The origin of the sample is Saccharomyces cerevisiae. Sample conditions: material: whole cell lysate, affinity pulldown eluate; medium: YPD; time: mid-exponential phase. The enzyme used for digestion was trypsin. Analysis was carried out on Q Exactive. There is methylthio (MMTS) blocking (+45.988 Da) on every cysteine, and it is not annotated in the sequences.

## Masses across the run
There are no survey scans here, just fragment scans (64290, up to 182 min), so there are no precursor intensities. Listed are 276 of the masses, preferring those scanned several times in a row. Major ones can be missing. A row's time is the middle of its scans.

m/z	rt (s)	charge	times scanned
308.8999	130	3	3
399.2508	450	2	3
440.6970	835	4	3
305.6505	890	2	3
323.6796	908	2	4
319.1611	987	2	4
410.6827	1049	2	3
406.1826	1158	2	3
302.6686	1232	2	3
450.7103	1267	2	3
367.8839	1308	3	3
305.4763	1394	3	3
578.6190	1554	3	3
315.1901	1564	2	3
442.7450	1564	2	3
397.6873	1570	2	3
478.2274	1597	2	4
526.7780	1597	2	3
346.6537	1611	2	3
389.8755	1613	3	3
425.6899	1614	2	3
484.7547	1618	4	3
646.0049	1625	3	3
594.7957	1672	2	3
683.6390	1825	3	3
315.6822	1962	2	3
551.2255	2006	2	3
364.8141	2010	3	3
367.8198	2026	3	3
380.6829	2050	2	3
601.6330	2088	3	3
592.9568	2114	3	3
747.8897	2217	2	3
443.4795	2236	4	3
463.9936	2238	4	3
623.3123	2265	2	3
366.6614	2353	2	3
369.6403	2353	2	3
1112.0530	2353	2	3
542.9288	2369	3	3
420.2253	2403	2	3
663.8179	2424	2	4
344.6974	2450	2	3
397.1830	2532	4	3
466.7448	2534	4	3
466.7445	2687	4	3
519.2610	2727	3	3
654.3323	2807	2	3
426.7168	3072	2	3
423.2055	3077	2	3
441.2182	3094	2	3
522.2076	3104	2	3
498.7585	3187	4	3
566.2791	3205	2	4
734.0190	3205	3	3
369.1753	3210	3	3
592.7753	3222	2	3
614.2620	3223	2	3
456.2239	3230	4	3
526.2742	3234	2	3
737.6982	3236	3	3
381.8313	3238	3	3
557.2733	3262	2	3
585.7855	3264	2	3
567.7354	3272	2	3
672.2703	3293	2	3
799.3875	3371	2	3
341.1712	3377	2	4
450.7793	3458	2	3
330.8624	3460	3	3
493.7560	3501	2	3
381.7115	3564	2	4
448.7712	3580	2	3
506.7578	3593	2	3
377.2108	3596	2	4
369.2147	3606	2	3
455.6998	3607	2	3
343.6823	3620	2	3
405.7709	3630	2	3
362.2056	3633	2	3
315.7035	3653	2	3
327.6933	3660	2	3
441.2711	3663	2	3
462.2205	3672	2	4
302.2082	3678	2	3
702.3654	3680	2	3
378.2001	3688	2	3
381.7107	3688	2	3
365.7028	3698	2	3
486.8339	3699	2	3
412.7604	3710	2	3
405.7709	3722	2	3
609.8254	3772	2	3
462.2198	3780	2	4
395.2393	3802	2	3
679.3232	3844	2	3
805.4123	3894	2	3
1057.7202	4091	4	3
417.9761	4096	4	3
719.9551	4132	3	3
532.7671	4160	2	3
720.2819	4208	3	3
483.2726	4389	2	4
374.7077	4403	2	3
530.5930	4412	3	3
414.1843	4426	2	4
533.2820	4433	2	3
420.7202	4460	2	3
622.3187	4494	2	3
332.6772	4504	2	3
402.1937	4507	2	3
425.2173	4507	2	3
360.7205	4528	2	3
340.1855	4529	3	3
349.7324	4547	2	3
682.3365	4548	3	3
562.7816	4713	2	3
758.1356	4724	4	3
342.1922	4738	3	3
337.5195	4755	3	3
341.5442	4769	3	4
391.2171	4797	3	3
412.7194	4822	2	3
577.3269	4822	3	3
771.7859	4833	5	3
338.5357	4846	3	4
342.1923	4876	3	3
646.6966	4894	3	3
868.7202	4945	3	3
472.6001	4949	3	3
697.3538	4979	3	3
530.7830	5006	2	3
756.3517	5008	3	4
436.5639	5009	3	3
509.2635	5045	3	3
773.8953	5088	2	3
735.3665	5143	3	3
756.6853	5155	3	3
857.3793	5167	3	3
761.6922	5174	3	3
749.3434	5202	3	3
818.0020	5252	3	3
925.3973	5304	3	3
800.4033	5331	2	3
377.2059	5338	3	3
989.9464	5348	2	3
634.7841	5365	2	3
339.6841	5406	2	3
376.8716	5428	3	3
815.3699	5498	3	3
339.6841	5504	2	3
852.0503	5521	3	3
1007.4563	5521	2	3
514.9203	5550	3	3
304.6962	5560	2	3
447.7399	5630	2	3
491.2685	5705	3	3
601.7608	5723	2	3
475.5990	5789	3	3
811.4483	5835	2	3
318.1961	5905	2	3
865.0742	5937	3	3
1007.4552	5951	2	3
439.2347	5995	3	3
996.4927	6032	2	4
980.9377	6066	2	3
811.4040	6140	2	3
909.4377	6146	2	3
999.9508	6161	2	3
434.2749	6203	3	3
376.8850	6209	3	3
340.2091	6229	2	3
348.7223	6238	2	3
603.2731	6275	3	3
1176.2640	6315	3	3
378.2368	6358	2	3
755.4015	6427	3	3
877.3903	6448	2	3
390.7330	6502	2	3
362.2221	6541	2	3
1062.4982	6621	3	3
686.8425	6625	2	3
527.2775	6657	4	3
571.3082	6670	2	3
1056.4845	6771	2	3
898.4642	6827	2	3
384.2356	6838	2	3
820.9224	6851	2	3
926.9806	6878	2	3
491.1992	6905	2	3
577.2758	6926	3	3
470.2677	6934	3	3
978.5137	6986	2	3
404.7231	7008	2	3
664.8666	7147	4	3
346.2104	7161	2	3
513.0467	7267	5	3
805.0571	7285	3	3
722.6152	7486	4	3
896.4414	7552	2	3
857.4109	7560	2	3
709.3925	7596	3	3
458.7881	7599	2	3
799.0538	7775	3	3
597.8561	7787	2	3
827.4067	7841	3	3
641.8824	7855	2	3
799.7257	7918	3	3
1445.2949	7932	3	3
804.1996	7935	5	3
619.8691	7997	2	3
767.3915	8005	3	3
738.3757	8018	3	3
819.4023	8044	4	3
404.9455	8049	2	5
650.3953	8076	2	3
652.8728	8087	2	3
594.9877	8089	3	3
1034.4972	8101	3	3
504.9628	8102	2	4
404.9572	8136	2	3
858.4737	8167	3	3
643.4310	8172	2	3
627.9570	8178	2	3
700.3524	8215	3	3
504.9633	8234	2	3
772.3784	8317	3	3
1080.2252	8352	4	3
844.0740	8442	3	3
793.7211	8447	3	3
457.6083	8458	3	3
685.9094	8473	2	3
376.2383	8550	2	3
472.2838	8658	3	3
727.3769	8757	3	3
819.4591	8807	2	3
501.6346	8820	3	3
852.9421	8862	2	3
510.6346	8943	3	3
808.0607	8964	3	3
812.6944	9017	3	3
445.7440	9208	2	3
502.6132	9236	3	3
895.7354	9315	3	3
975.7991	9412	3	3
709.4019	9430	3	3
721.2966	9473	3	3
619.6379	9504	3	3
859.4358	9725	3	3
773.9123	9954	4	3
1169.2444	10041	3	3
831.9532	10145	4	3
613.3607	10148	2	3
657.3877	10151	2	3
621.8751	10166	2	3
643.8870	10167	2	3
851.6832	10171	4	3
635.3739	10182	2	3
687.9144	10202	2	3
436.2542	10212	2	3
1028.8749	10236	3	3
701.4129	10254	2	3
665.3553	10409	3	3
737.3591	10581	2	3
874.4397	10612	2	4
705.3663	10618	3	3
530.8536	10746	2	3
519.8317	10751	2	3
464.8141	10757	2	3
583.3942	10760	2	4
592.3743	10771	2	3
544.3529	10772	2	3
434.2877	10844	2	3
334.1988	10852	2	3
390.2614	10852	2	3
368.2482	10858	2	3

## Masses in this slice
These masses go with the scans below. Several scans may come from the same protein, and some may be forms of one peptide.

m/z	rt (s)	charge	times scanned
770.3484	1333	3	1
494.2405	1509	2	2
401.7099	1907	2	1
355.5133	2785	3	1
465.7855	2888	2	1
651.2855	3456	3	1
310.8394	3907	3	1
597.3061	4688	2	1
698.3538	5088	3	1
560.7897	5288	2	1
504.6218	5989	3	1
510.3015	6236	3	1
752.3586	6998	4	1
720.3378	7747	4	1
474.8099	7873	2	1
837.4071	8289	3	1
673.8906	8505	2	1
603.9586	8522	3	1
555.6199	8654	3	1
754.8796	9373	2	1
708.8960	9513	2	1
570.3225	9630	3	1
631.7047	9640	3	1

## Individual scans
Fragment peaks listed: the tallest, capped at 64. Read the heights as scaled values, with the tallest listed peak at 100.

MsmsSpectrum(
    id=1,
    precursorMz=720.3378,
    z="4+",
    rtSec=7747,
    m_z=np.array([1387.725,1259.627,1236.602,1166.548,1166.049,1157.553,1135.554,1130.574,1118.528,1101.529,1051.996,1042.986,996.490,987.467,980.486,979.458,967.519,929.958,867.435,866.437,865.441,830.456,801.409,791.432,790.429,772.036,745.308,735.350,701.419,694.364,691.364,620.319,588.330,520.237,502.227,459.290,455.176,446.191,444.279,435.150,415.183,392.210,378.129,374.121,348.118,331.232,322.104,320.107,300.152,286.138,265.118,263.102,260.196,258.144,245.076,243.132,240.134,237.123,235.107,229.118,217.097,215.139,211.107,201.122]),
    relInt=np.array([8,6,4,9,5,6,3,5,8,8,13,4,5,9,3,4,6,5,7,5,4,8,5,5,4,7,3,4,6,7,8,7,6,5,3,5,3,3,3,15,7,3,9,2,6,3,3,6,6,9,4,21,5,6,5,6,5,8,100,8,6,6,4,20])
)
Annotated peaks: y2 +IK 260.196; y3 +A 331.232; y4 +Q 459.290; y5 +E 588.330; y6 +I 701.419; y7 +E 830.456; y8 +H 967.519; y9 +Y 1130.574; y10 +E 1259.627; y11 +K 1387.725; y11++ 694.364; y14++ +ENV 865.441; y15++ +E 929.958; y15+++ 620.319; y16++ +D 987.467; y17++ +E 1051.996; y18++ +V 1101.529; y19++ +E 1166.049; b2 +DF 263.102; b3 +D 378.129; b4 +G 435.150; y17-H2O++ 1042.986; y19-NH3++ 1157.553; a2 235.107; internal EV-CO 201.122; internal EV-H2O 211.107; internal IE-CO 215.139; internal EV 229.118; internal KE-H2O 240.134; internal IE 243.132; internal ED 245.076; internal KE 258.144; internal DGI 286.138; internal EDE 374.121; internal DGIE 415.183; y19++ iso1 1166.548
Assignment: DFDGIEVEDEENVKEYHEIEQAIK
Confidence: 99%
Likely interfering peptide: GCIISETGITSEQVADISSAK, 3+, precursor 719.01. Ions: b3 320.107; y4 392.210; y7 691.364; y8 790.429

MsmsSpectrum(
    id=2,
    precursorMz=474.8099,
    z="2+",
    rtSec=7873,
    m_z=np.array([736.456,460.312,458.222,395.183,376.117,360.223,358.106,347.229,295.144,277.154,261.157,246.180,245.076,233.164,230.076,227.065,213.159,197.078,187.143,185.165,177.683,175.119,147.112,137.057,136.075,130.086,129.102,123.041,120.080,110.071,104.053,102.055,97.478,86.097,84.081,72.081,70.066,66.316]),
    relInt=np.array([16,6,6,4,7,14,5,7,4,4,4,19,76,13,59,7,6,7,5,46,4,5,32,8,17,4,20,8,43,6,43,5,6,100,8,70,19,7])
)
Annotated peaks: y1 +K 147.112; y3 +SL 347.229; y4 +L 460.312; y6 +YI 736.456; b2 +VL 213.159; y1-H2O 129.102; y1-NH3 130.086; y6-NH3++ 360.223; a2 185.165; internal LY 277.154; immonium V 72.081; immonium K-NH3 84.081; immonium L/I 86.097; immonium Y 136.075
Assignment: VLYILSLK
Confidence: 95%

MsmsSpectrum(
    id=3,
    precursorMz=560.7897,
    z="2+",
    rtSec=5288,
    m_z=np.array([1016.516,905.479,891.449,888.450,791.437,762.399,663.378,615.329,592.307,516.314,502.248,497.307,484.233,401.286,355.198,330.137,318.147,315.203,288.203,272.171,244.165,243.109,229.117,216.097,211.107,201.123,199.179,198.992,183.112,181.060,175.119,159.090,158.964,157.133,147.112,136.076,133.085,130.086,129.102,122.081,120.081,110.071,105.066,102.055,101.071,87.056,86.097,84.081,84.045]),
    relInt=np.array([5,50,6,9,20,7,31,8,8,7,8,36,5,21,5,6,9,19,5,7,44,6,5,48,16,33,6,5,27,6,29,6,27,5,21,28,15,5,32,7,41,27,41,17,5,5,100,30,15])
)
Annotated peaks: y1 +R 175.119; y2 +I 288.203; y3 +L 401.286; y4 +D 516.314; y5 +F 663.378; y6 +Q 791.437; y7 +N 905.479; b2 +SQ 216.097; b3 +N 330.137; y7-NH3 888.450; y8-NH3 1016.516; internal DL-CO 201.123; internal DL 229.117; internal QN 243.109; immonium Q-NH3 84.045; immonium L/I 86.097; immonium N 87.056; immonium Q 101.071; immonium F 120.081
Assignment: SQNQFDLIR
Confidence: 99%

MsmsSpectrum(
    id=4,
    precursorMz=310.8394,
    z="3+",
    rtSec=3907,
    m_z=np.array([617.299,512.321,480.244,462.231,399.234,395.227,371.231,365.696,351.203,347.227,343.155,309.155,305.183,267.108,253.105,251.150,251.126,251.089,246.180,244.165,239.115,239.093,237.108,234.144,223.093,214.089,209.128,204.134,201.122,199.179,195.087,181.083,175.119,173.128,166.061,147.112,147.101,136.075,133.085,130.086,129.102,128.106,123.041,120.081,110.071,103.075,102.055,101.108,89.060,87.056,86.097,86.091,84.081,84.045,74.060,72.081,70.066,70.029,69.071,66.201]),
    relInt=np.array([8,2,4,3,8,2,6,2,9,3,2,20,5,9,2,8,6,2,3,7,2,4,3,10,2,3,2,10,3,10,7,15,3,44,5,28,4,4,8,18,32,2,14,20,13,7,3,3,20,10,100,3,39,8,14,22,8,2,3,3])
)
Annotated peaks: y1 +K 147.112; y1++ 74.060; y2 +G 204.134; y3 +F 351.203; y4 +E 480.244; y5 +H 617.299; y5++ 309.155; y6++ +I 365.696; b2 +SL 201.122; y1-H2O 129.102; y1-NH3 130.086; y4-H2O 462.231; a2 173.128; internal HE-CO 239.115; internal IH 251.150; internal HE 267.108; immonium E-H2O 84.045; immonium K-NH3 84.081; immonium L/I 86.097; immonium K 101.108; immonium E 102.055; immonium H 110.071; immonium F 120.081
Assignment: SLIHEFGK
Confidence: 99%

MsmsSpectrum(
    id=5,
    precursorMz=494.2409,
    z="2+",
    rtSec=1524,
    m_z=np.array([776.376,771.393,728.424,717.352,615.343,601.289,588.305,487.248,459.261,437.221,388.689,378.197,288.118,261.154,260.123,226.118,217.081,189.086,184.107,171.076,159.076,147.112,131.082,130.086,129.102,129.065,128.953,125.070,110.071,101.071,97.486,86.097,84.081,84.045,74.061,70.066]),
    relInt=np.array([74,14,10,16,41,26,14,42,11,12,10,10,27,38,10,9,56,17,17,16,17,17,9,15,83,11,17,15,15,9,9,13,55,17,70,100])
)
Annotated peaks: y1 +K 147.112; y2 +N 261.154; y4 +PE 487.248; y5 +N 601.289; y7 +AV 771.393; b2 +TD 217.081; b3 +A 288.118; y1-H2O 129.102; y1-NH3 130.086; a1 74.061; a2 189.086; a3 260.123; immonium P 70.066; immonium E-H2O 84.045; immonium K-NH3 84.081
Assignment: TDAVNPENK
Confidence: 99%

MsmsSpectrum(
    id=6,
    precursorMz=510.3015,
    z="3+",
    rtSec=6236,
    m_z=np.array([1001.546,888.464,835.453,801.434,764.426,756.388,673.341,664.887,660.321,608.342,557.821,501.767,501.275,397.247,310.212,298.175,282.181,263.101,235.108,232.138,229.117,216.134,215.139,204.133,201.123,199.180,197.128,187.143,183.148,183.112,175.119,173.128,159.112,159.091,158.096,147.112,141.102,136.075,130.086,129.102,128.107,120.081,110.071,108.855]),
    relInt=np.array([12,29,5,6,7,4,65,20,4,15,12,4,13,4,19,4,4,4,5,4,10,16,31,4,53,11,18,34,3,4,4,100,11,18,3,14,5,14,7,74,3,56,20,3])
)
Annotated peaks: y1 +R 175.119; y5 673.341; y6 +K 801.434; y7 +S 888.464; y8 +L 1001.546; y8++ 501.275; y9++ +L 557.821; y10++ +T 608.342; y11++ +I 664.887; b2 +SI 201.123; b2-H2O 183.112; b4-H2O 397.247; a2 173.128; internal IT-CO 187.143; internal IT-H2O 197.128; internal IT 215.139; internal SK 216.134; immonium H 110.071; immonium Y 136.075
Assignment: SIITLLSKPYHTR
Confidence: 99%

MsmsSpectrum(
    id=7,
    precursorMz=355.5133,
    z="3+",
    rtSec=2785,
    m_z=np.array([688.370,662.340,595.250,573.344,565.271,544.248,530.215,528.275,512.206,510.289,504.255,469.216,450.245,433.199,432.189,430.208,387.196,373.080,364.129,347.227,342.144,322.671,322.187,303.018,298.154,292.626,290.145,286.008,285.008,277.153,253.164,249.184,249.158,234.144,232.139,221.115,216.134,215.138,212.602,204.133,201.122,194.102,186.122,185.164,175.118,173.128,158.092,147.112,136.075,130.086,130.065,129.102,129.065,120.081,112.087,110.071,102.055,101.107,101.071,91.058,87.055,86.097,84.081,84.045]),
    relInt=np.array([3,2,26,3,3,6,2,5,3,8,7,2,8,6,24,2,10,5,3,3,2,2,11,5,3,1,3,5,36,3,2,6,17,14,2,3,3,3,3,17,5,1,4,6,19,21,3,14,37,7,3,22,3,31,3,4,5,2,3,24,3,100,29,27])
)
Annotated peaks: y1 +R 175.118; y2 +F 322.187; y3 +Q 450.245; b2++ +KW 158.092; b3 +D 430.208; b2-NH3 298.154; b4-H2O 469.216; a1 101.107; immonium Q-NH3 84.045; immonium K-NH3 84.081; immonium Q 101.071; immonium R-NH3 112.087; immonium F 120.081
Assignment: KWDGQQFR
Confidence: 90%

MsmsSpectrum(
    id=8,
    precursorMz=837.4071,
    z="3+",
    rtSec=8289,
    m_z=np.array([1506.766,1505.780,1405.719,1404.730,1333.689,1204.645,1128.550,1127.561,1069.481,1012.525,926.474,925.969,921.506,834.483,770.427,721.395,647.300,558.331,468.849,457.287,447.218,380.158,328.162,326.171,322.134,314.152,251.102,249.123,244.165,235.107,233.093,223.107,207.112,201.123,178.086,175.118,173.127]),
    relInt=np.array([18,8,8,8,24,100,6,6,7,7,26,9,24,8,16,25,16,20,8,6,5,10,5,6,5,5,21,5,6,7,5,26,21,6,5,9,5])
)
Annotated peaks: y2 +PK 244.165; y4 +GR 457.287; y5 +T 558.331; y6 +Y 721.395; y7 +I 834.483; y8 +S 921.506; y10 +PW 1204.645; y11 +E 1333.689; y12 +A 1404.730; y13 +T 1505.780; y16++ +PTF 925.969; b2 +YS 251.102; b2-H2O 233.093; b3-H2O 380.158; a2 223.107; internal SI-CO 173.127; internal SI 201.123; internal SF-CO 207.112; internal SF 235.107; internal TF 249.123; internal PTFTAE 647.300; y16++ iso1 926.474
Assignment: YSFSSSPTFTAEPWSIYTGRPK as its M+1 isotope
Confidence: 99%

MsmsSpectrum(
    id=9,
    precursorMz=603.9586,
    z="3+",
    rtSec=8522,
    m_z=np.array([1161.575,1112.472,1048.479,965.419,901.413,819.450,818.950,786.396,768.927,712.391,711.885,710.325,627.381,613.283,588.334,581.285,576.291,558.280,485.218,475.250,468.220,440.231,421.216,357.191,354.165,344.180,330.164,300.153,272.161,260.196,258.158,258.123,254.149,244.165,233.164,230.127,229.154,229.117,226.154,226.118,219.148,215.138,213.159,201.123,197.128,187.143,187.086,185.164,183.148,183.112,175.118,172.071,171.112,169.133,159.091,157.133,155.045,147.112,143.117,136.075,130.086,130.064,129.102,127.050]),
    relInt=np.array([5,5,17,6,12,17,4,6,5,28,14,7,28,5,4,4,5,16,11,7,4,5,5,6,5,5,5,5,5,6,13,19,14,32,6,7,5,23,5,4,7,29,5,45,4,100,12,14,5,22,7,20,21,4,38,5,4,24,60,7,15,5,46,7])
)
Annotated peaks: y1 +R 175.118; y3 +YM(+15.99) 485.218; y7 965.419; y8 +F 1112.472; y9++ +I 613.283; b2 +EV 229.117; b3 +A 300.153; y3-CH4SO 421.216; y4-CH4SO 558.280; y7-CH4SO 901.413; y8-CH4SO 1048.479; y9-CH4SO++ 581.285; b4-H2O 468.220; a2 201.123; a3 272.161; immonium Y 136.075; immonium W 159.091
Assignment: EVAWVIFDEVHYM(+15.99)R
Confidence: 98%

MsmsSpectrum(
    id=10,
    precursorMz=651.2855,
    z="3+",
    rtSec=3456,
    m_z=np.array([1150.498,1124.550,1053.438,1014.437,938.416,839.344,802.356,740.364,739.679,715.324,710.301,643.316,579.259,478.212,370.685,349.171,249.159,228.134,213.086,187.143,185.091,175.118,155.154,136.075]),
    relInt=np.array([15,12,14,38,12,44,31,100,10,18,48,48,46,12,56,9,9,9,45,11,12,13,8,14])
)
Annotated peaks: y3 +SDK 349.171; y4 +E 478.212; y5 +T 579.259; y6 +M 710.301; y7 +E 839.344; y8 +V 938.416; y9 +D 1053.438; y10 +P 1150.498; b6 715.324; b7 +S 802.356; b9 +PD 1014.437; internal SP 185.091; internal PD 213.086; internal IN 228.134
Assignment: KEDINDSPDVEMTESDK
Confidence: 99%

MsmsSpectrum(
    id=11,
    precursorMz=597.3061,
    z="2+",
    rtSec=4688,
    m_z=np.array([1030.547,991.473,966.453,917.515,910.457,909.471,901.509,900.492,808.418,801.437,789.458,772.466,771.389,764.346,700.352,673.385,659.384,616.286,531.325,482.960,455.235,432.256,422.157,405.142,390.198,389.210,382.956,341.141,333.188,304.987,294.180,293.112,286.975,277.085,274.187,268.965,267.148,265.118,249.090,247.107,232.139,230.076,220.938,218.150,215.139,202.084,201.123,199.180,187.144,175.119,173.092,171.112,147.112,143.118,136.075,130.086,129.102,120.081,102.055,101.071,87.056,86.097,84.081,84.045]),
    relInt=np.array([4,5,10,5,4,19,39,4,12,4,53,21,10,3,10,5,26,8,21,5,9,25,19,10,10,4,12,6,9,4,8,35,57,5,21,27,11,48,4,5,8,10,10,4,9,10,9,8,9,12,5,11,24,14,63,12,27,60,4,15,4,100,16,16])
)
Annotated peaks: y1 +R 175.119; y2 +G 232.139; y4 +TV 432.256; y5 +V 531.325; y6 +Q 659.384; y7 +L 772.466; y8 +E 901.509; y9 +E 1030.547; b2 +YE 293.112; b3 +E 422.157; a2 265.118; immonium E-H2O 84.045; immonium L/I 86.097; immonium Q 101.071; immonium E 102.055; immonium Y 136.075
Assignment: YEELQVTVGR
Confidence: 90%
Likely interfering peptide: M(+15.99)EQPFLVGTR, 2+, precursor 597.30. Ions: b2 277.085; y3 333.188; b3 405.142; y7 789.458; y8 917.515

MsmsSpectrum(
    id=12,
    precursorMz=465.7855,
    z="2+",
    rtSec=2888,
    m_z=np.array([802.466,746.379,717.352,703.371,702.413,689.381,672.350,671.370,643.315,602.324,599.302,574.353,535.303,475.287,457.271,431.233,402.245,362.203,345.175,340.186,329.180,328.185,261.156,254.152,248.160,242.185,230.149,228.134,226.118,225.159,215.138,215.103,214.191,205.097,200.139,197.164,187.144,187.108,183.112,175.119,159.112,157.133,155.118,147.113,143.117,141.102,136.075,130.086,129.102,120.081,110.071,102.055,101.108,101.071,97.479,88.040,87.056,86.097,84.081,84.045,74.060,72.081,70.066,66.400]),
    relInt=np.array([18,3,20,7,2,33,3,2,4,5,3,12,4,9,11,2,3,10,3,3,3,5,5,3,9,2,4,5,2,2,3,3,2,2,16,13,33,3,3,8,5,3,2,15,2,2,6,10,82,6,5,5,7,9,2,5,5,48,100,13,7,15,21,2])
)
Annotated peaks: y1 +K 147.113; y2 +T 248.160; y3 +N 362.203; y4 +L 475.287; y5 +V 574.353; y6 +D 689.381; y7 +I 802.466; b2 +KI 242.185; y1-H2O 129.102; y1-NH3 130.086; y2-H2O 230.149; y3-NH3 345.175; y6-H2O 671.370; y6-NH3 672.350; b2-NH3 225.159; b3-NH3 340.186; a1 101.108; a2 214.191; prec-NH3++ 457.271; internal IDV 328.185; internal LNT 329.180; immonium V 72.081; immonium T 74.060; immonium K-NH3 84.081; immonium L/I 86.097; immonium N 87.056; immonium D 88.040
Assignment: KIDVLNTK
Confidence: 99%

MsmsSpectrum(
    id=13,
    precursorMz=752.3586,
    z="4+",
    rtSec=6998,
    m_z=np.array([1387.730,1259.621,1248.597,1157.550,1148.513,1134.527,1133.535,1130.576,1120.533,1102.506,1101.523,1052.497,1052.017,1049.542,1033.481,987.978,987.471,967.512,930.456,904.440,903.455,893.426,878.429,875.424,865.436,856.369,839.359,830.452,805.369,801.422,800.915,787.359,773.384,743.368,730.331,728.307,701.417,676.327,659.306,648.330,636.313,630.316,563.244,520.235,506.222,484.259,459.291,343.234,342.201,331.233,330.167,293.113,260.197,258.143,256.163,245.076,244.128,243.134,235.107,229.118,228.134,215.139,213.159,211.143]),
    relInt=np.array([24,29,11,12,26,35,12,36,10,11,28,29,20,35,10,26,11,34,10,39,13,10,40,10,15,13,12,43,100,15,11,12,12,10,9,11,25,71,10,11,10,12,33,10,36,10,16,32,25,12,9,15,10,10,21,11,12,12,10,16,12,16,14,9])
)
Against scan 1, the neutral mass is about 128.08 Da heavier. Shared peaks include that scan's y7, y8, y9, y10, y11, y14++, y16++ and y18++. Moved by the same mass: scan 1's b3 to 506.222 (b4 here), b4 to 563.244 (b5 here).
Annotated peaks: y2 +IK 260.197; y3 +A 331.233; y4 +Q 459.291; y6 +IE 701.417; y7 +E 830.452; y8 +H 967.512; y8++ 484.259; y9 +Y 1130.576; y10 +E 1259.621; y10++ 630.316; y11 +K 1387.730; y13++ +NV 800.915; y14++ +E 865.436; y16++ +DE 987.471; y18++ +VE 1101.523; b2 +KD 244.128; b4 +FD 506.222; b5 +G 563.244; b6 +I 676.327; b7 +E 805.369; b8 +V 904.440; b9 +E 1033.481; b10 +D 1148.513; y6-H2O++ 342.201; y19-NH3++ 1157.550; b6-NH3 659.306; b7-H2O 787.359; a6 648.330; internal IE-CO 215.139; internal EV 229.118; internal IE 243.134; internal ED 245.076; internal KE 258.143; internal EY 293.113; y13++ iso1 801.422; y16++ iso1 987.978
Assignment: KDFDGIEVEDEENVKEYHEIEQAIK
Confidence: 99%

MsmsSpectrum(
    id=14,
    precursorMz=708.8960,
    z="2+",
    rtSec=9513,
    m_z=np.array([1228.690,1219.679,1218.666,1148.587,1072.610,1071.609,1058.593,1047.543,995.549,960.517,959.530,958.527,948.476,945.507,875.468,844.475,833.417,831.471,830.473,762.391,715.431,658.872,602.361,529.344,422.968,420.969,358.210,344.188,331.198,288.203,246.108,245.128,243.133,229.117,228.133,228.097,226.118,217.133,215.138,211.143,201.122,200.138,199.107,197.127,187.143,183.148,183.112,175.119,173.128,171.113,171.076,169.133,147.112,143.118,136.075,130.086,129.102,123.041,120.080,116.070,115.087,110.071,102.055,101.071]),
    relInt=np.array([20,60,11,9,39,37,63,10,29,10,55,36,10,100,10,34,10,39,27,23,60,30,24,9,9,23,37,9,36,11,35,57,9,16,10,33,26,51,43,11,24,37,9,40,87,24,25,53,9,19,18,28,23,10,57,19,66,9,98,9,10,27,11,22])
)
Annotated peaks: y1 +R 175.119; y2 +I 288.203; y4 +LQ 529.344; y5 +W 715.431; y6 +E 844.475; y7 +T 945.507; y8 +L 1058.593; y10 +GL 1228.690; b3 +STG 246.108; b2-H2O 171.076; b3-H2O 228.097; immonium Q 101.071; immonium E 102.055
Assignment: STGLLTEWLQIR
Confidence: 99%
Likely interfering peptide: VPFLQDISQLVR, 2+, precursor 707.91. Ions: b2 197.127; y5 602.361; y7 830.473; y8 958.527; y9 1071.609

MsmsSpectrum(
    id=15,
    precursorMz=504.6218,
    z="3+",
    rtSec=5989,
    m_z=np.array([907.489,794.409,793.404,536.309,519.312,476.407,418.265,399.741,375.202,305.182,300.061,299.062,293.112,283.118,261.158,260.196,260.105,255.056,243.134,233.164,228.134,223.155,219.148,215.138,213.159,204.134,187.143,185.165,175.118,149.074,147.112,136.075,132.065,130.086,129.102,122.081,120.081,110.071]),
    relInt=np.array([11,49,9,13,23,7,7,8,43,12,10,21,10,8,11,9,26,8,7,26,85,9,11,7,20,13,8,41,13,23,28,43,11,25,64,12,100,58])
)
Annotated peaks: -
Assignment: none found

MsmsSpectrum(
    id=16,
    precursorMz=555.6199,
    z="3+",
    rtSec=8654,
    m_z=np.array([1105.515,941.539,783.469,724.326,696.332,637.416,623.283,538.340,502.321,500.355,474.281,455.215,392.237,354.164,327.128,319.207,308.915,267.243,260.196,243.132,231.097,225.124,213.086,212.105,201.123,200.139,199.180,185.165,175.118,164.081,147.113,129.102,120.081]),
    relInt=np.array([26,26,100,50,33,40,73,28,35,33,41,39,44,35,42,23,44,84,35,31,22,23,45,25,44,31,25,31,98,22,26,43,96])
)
Annotated peaks: y1 +K 147.113; y2 +L 260.196; y4 +IE 502.321; y8 941.539; b4 474.281; b5 +C 623.283; b6 +T 724.326; y1-H2O 129.102; a6 696.332; internal PND 327.128; immonium F 120.081
Assignment: RLGFCTPNDIIELK
Confidence: 90%

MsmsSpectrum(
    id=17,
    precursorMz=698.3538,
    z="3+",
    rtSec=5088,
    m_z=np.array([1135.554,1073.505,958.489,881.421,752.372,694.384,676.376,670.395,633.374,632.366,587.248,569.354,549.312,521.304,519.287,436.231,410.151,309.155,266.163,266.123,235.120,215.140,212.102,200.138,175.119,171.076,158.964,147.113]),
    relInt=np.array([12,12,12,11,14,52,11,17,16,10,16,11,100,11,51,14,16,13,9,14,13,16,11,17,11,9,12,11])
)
Annotated peaks: y1 +K 147.113; y6 694.384; y8 +YT 958.489; y9 +D 1073.505; b2 +HQ 266.123; b4 +VA 436.231; b5 +L 549.312; b10 1135.554; y6-H2O 676.376; internal PN 212.102; internal PPN 309.155; internal PPNYD 587.248
Assignment: HQVALPPNYDYTPIAEHK
Confidence: 90%

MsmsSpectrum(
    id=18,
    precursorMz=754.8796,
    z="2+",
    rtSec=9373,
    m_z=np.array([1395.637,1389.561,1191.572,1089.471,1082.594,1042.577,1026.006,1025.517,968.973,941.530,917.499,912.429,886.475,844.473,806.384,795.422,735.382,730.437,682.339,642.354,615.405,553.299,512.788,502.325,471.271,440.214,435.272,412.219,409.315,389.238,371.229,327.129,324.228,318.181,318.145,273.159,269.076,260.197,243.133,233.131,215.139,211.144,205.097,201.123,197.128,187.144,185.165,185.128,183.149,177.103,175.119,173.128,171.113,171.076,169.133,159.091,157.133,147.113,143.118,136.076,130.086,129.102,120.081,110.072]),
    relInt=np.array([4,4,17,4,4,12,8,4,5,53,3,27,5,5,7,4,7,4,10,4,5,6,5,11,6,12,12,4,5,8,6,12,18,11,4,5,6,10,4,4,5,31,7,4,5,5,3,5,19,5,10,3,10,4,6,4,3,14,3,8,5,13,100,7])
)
Against scan 16, this peptide measures about 156.09 Da lighter. The peaks in common include that scan's y1, y2, y4 and y8. Moved by the same mass: scan 16's b4 to 318.181 (b3 here).
Annotated peaks: y1 +K 147.113; y2 +L 260.197; y3 +E 389.238; y4 +I 502.325; y5 +I 615.405; y6 +D 730.437; y7 +N 844.473; y8 +P 941.530; y8++ 471.271; y9 +T 1042.577; y10 +C 1191.572; b2 +LG 171.113; b3 +F 318.181; y1-H2O 129.102; y1-NH3 130.086; y3-H2O 371.229; y9-H2O++ 512.788; a2 143.118; internal GF-CO 177.103; internal GF 205.097; internal IE-CO 215.139; internal IE 243.133; internal PND 327.129; internal PNDI 440.214; internal PNDII 553.299; internal PNDIIE 682.339; immonium F 120.081
Assignment: LGFCTPNDIIELK
Confidence: 99%

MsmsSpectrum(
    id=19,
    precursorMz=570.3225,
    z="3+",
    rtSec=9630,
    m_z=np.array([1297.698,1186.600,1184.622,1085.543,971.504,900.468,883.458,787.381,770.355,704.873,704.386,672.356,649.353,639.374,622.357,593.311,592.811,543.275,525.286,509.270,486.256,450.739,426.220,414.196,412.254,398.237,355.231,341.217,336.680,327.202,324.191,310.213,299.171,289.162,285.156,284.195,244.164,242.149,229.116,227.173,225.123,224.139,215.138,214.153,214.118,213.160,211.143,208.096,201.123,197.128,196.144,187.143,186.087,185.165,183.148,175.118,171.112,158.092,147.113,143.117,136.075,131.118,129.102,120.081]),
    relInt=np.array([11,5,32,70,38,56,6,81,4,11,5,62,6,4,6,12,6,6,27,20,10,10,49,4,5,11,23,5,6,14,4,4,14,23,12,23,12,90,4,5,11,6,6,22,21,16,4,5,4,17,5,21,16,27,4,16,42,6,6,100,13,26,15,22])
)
Annotated peaks: y1 +R 175.118; y2 +N 289.162; y3 +H 426.220; y4 +V 525.286; y5 +F 672.356; y5++ 336.680; y6 +D 787.381; y7 +L 900.468; y7++ 450.739; y8 +A 971.504; y8++ 486.256; y9 +N 1085.543; y9++ 543.275; y10 +V 1184.622; y10++ 592.811; y11 +L 1297.698; y11++ 649.353; b2 +GI 171.112; b3 +L 284.195; b4 +Q 412.254; y1-NH3 158.092; y6-NH3 770.355; y12-NH3++ 704.873; a2 143.117; internal LV-CO 185.165; internal NA 186.087; internal LD-CO 201.123; internal LV 213.160; internal VN 214.118; internal LQ-CO 214.153; internal IL 227.173; internal LD 229.116; internal LQ 242.149; internal VNA 285.156; internal NAL 299.171; internal LVN 327.202; internal QLV 341.217; internal ILQ 355.231; internal LVNA 398.237; internal NALD 414.196; immonium F 120.081
Assignment: GILQLVNALDFVHNR
Confidence: 99%

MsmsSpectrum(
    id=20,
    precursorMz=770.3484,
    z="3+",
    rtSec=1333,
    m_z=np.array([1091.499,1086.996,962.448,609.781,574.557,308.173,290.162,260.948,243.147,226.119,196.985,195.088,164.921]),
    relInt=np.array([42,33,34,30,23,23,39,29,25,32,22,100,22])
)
Annotated peaks: y8 962.448; y9 +E 1091.499; b2 +HG 195.088; b3 +L 308.173; b10++ 609.781; b3-H2O 290.162; internal NK 243.147
Assignment: HGLEEEKEEHEENNSENKK
Confidence: 60%

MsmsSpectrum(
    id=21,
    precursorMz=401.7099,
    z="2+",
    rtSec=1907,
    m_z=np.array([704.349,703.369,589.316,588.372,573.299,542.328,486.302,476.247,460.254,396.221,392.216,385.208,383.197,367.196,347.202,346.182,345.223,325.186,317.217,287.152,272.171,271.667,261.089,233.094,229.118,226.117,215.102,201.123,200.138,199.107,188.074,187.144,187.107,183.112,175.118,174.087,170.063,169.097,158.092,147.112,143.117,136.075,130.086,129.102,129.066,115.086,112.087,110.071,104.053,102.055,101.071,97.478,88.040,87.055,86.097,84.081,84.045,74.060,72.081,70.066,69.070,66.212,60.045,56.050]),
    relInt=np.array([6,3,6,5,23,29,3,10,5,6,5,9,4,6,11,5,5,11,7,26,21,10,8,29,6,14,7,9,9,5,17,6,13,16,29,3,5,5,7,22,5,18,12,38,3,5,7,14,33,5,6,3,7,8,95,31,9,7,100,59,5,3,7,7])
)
Annotated peaks: y1 +K 147.112; y3 +VA 317.217; y5 +PQ 542.328; y5++ 271.667; b2 +ME 261.089; y1-H2O 129.102; y1-NH3 130.086; y2-H2O 200.138; y2-NH3 201.123; a2 233.094; internal PQV 325.186; internal PQVA 396.221; immonium P 70.066; immonium V 72.081; immonium E-H2O 84.045; immonium K-NH3 84.081; immonium Q 101.071; immonium E 102.055; immonium M 104.053
Assignment: MEPQVAK
Confidence: 55%

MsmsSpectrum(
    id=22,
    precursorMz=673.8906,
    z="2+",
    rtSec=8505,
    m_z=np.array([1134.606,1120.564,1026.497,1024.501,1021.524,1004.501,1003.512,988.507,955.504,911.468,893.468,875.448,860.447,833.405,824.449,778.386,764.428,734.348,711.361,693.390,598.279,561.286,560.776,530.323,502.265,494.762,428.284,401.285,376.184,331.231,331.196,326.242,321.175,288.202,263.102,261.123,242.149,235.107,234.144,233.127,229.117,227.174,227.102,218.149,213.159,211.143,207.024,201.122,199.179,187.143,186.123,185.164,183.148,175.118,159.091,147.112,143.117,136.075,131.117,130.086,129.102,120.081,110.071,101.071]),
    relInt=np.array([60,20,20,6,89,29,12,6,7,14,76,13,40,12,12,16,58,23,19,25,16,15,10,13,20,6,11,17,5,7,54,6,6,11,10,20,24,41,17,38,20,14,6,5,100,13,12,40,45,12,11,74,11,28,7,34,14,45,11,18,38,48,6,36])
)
Annotated peaks: y1 +R 175.118; y2 +L 288.202; y3 +I 401.285; y4 +E 530.323; y5 +Y 693.390; y6 +A 764.428; y7 +E 893.468; y8 +Q 1021.524; y9 +I 1134.606; b2 +VL 213.159; b3 +I 326.242; y8-H2O 1003.512; y8-NH3 1004.501; y8-H2O++ 502.265; a2 185.164; internal LI-CO 199.179; internal LI 227.174; internal AY 235.107; internal IQ 242.149; immonium Q 101.071; immonium Y 136.075
Assignment: VLIQEAYEILR
Confidence: 99%

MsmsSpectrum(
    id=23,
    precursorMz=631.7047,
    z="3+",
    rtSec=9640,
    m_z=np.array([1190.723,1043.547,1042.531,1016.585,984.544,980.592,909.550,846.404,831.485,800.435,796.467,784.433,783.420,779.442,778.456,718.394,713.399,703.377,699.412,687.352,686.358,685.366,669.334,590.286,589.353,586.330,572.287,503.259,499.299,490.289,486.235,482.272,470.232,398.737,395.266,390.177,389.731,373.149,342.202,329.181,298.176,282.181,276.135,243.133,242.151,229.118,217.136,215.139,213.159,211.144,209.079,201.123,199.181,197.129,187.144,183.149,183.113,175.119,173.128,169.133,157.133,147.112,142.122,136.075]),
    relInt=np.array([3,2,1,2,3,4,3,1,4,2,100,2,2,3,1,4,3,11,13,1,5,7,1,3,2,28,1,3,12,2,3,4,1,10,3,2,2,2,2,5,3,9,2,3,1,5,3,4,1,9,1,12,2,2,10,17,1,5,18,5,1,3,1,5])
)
Annotated peaks: y1 +R 175.119; y4 +PQV 499.299; y5 +S 586.330; y6 +L 699.412; y7 +P 796.467; y7++ 398.737; y8 +I 909.550; y9 +A 980.592; y11 +PI 1190.723; b2 +SI 201.123; b3 +Q 329.181; b6 +FNL 703.377; b7 +P 800.435; b9 +IA 984.544; y4-NH3 482.272; y7-H2O 778.456; y7-NH3 779.442; y7-H2O++ 389.731; b2-H2O 183.113; b5-H2O 572.287; b6-H2O 685.366; a2 173.128; internal LP-CO 183.149; internal LP 211.144; internal IQ 242.151; internal QF 276.135; internal PIA 282.181; internal PLS 298.176; internal QFN 390.177; internal LPIA 395.266; internal IQFN 503.259
Assignment: SIQFNLPIAIPLSPQVR
Confidence: 99%

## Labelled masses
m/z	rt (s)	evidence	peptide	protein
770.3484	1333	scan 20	HGLEEEKEEHEENNSENKK (uncertain)	MTR4, if the peptide is right
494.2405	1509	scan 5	TDAVNPENK	YMR196W
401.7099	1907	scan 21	MEPQVAK (uncertain)	MTR4, if the peptide is right
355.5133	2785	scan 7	KWDGQQFR	MTR4
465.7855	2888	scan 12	KIDVLNTK	MTR4
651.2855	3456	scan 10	KEDINDSPDVEMTESDK	TRA1
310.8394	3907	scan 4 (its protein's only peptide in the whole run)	SLIHEFGK	SOL4 (rests on one peptide)
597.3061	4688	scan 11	YEELQVTVGR	-
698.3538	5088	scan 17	HQVALPPNYDYTPIAEHK	MTR4
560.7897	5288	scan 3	SQNQFDLIR	SPC98
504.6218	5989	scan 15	unknown	-
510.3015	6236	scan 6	SIITLLSKPYHTR	TRA1
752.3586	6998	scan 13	KDFDGIEVEDEENVKEYHEIEQAIK	MTR4
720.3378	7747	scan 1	DFDGIEVEDEENVKEYHEIEQAIK	MTR4
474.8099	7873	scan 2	VLYILSLK	TRA1
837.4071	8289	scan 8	YSFSSSPTFTAEPWSIYTGRPK as its M+1 isotope	SCY1
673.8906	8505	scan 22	VLIQEAYEILR	SCY1
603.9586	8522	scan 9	EVAWVIFDEVHYM(+15.99)R	MTR4
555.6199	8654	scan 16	RLGFCTPNDIIELK	MTR4
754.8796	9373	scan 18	LGFCTPNDIIELK	MTR4
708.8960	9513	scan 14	STGLLTEWLQIR	KOG1
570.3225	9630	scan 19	GILQLVNALDFVHNR	SCY1
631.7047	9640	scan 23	SIQFNLPIAIPLSPQVR	TRA1

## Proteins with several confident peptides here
- Scans 1, 7, 9, 12, 13, 16, 17 and 18: 8 peptides of ATP-dependent RNA helicase DOB1 (MTR4, P47047). These scans cover residues 121-138, 255-268, 523-530, 630-654, 827-834 and 891-904 of its 1073 residues. Scans 20 and 21 may belong here too.
- Scans 2, 6, 10 and 23: 4 peptides of SAGA complex/NuA4 acetyltransferase complex subunit TRA1 (TRA1, P38811). These scans cover residues 536-552, 2314-2321, 2582-2594 and 3440-3456 of its 3744 residues.
- Scans 8, 19 and 22: 3 peptides of Protein kinase-like protein SCY1 (SCY1, P53009). These scans cover residues 14-35, 75-85 and 152-166 of its 804 residues.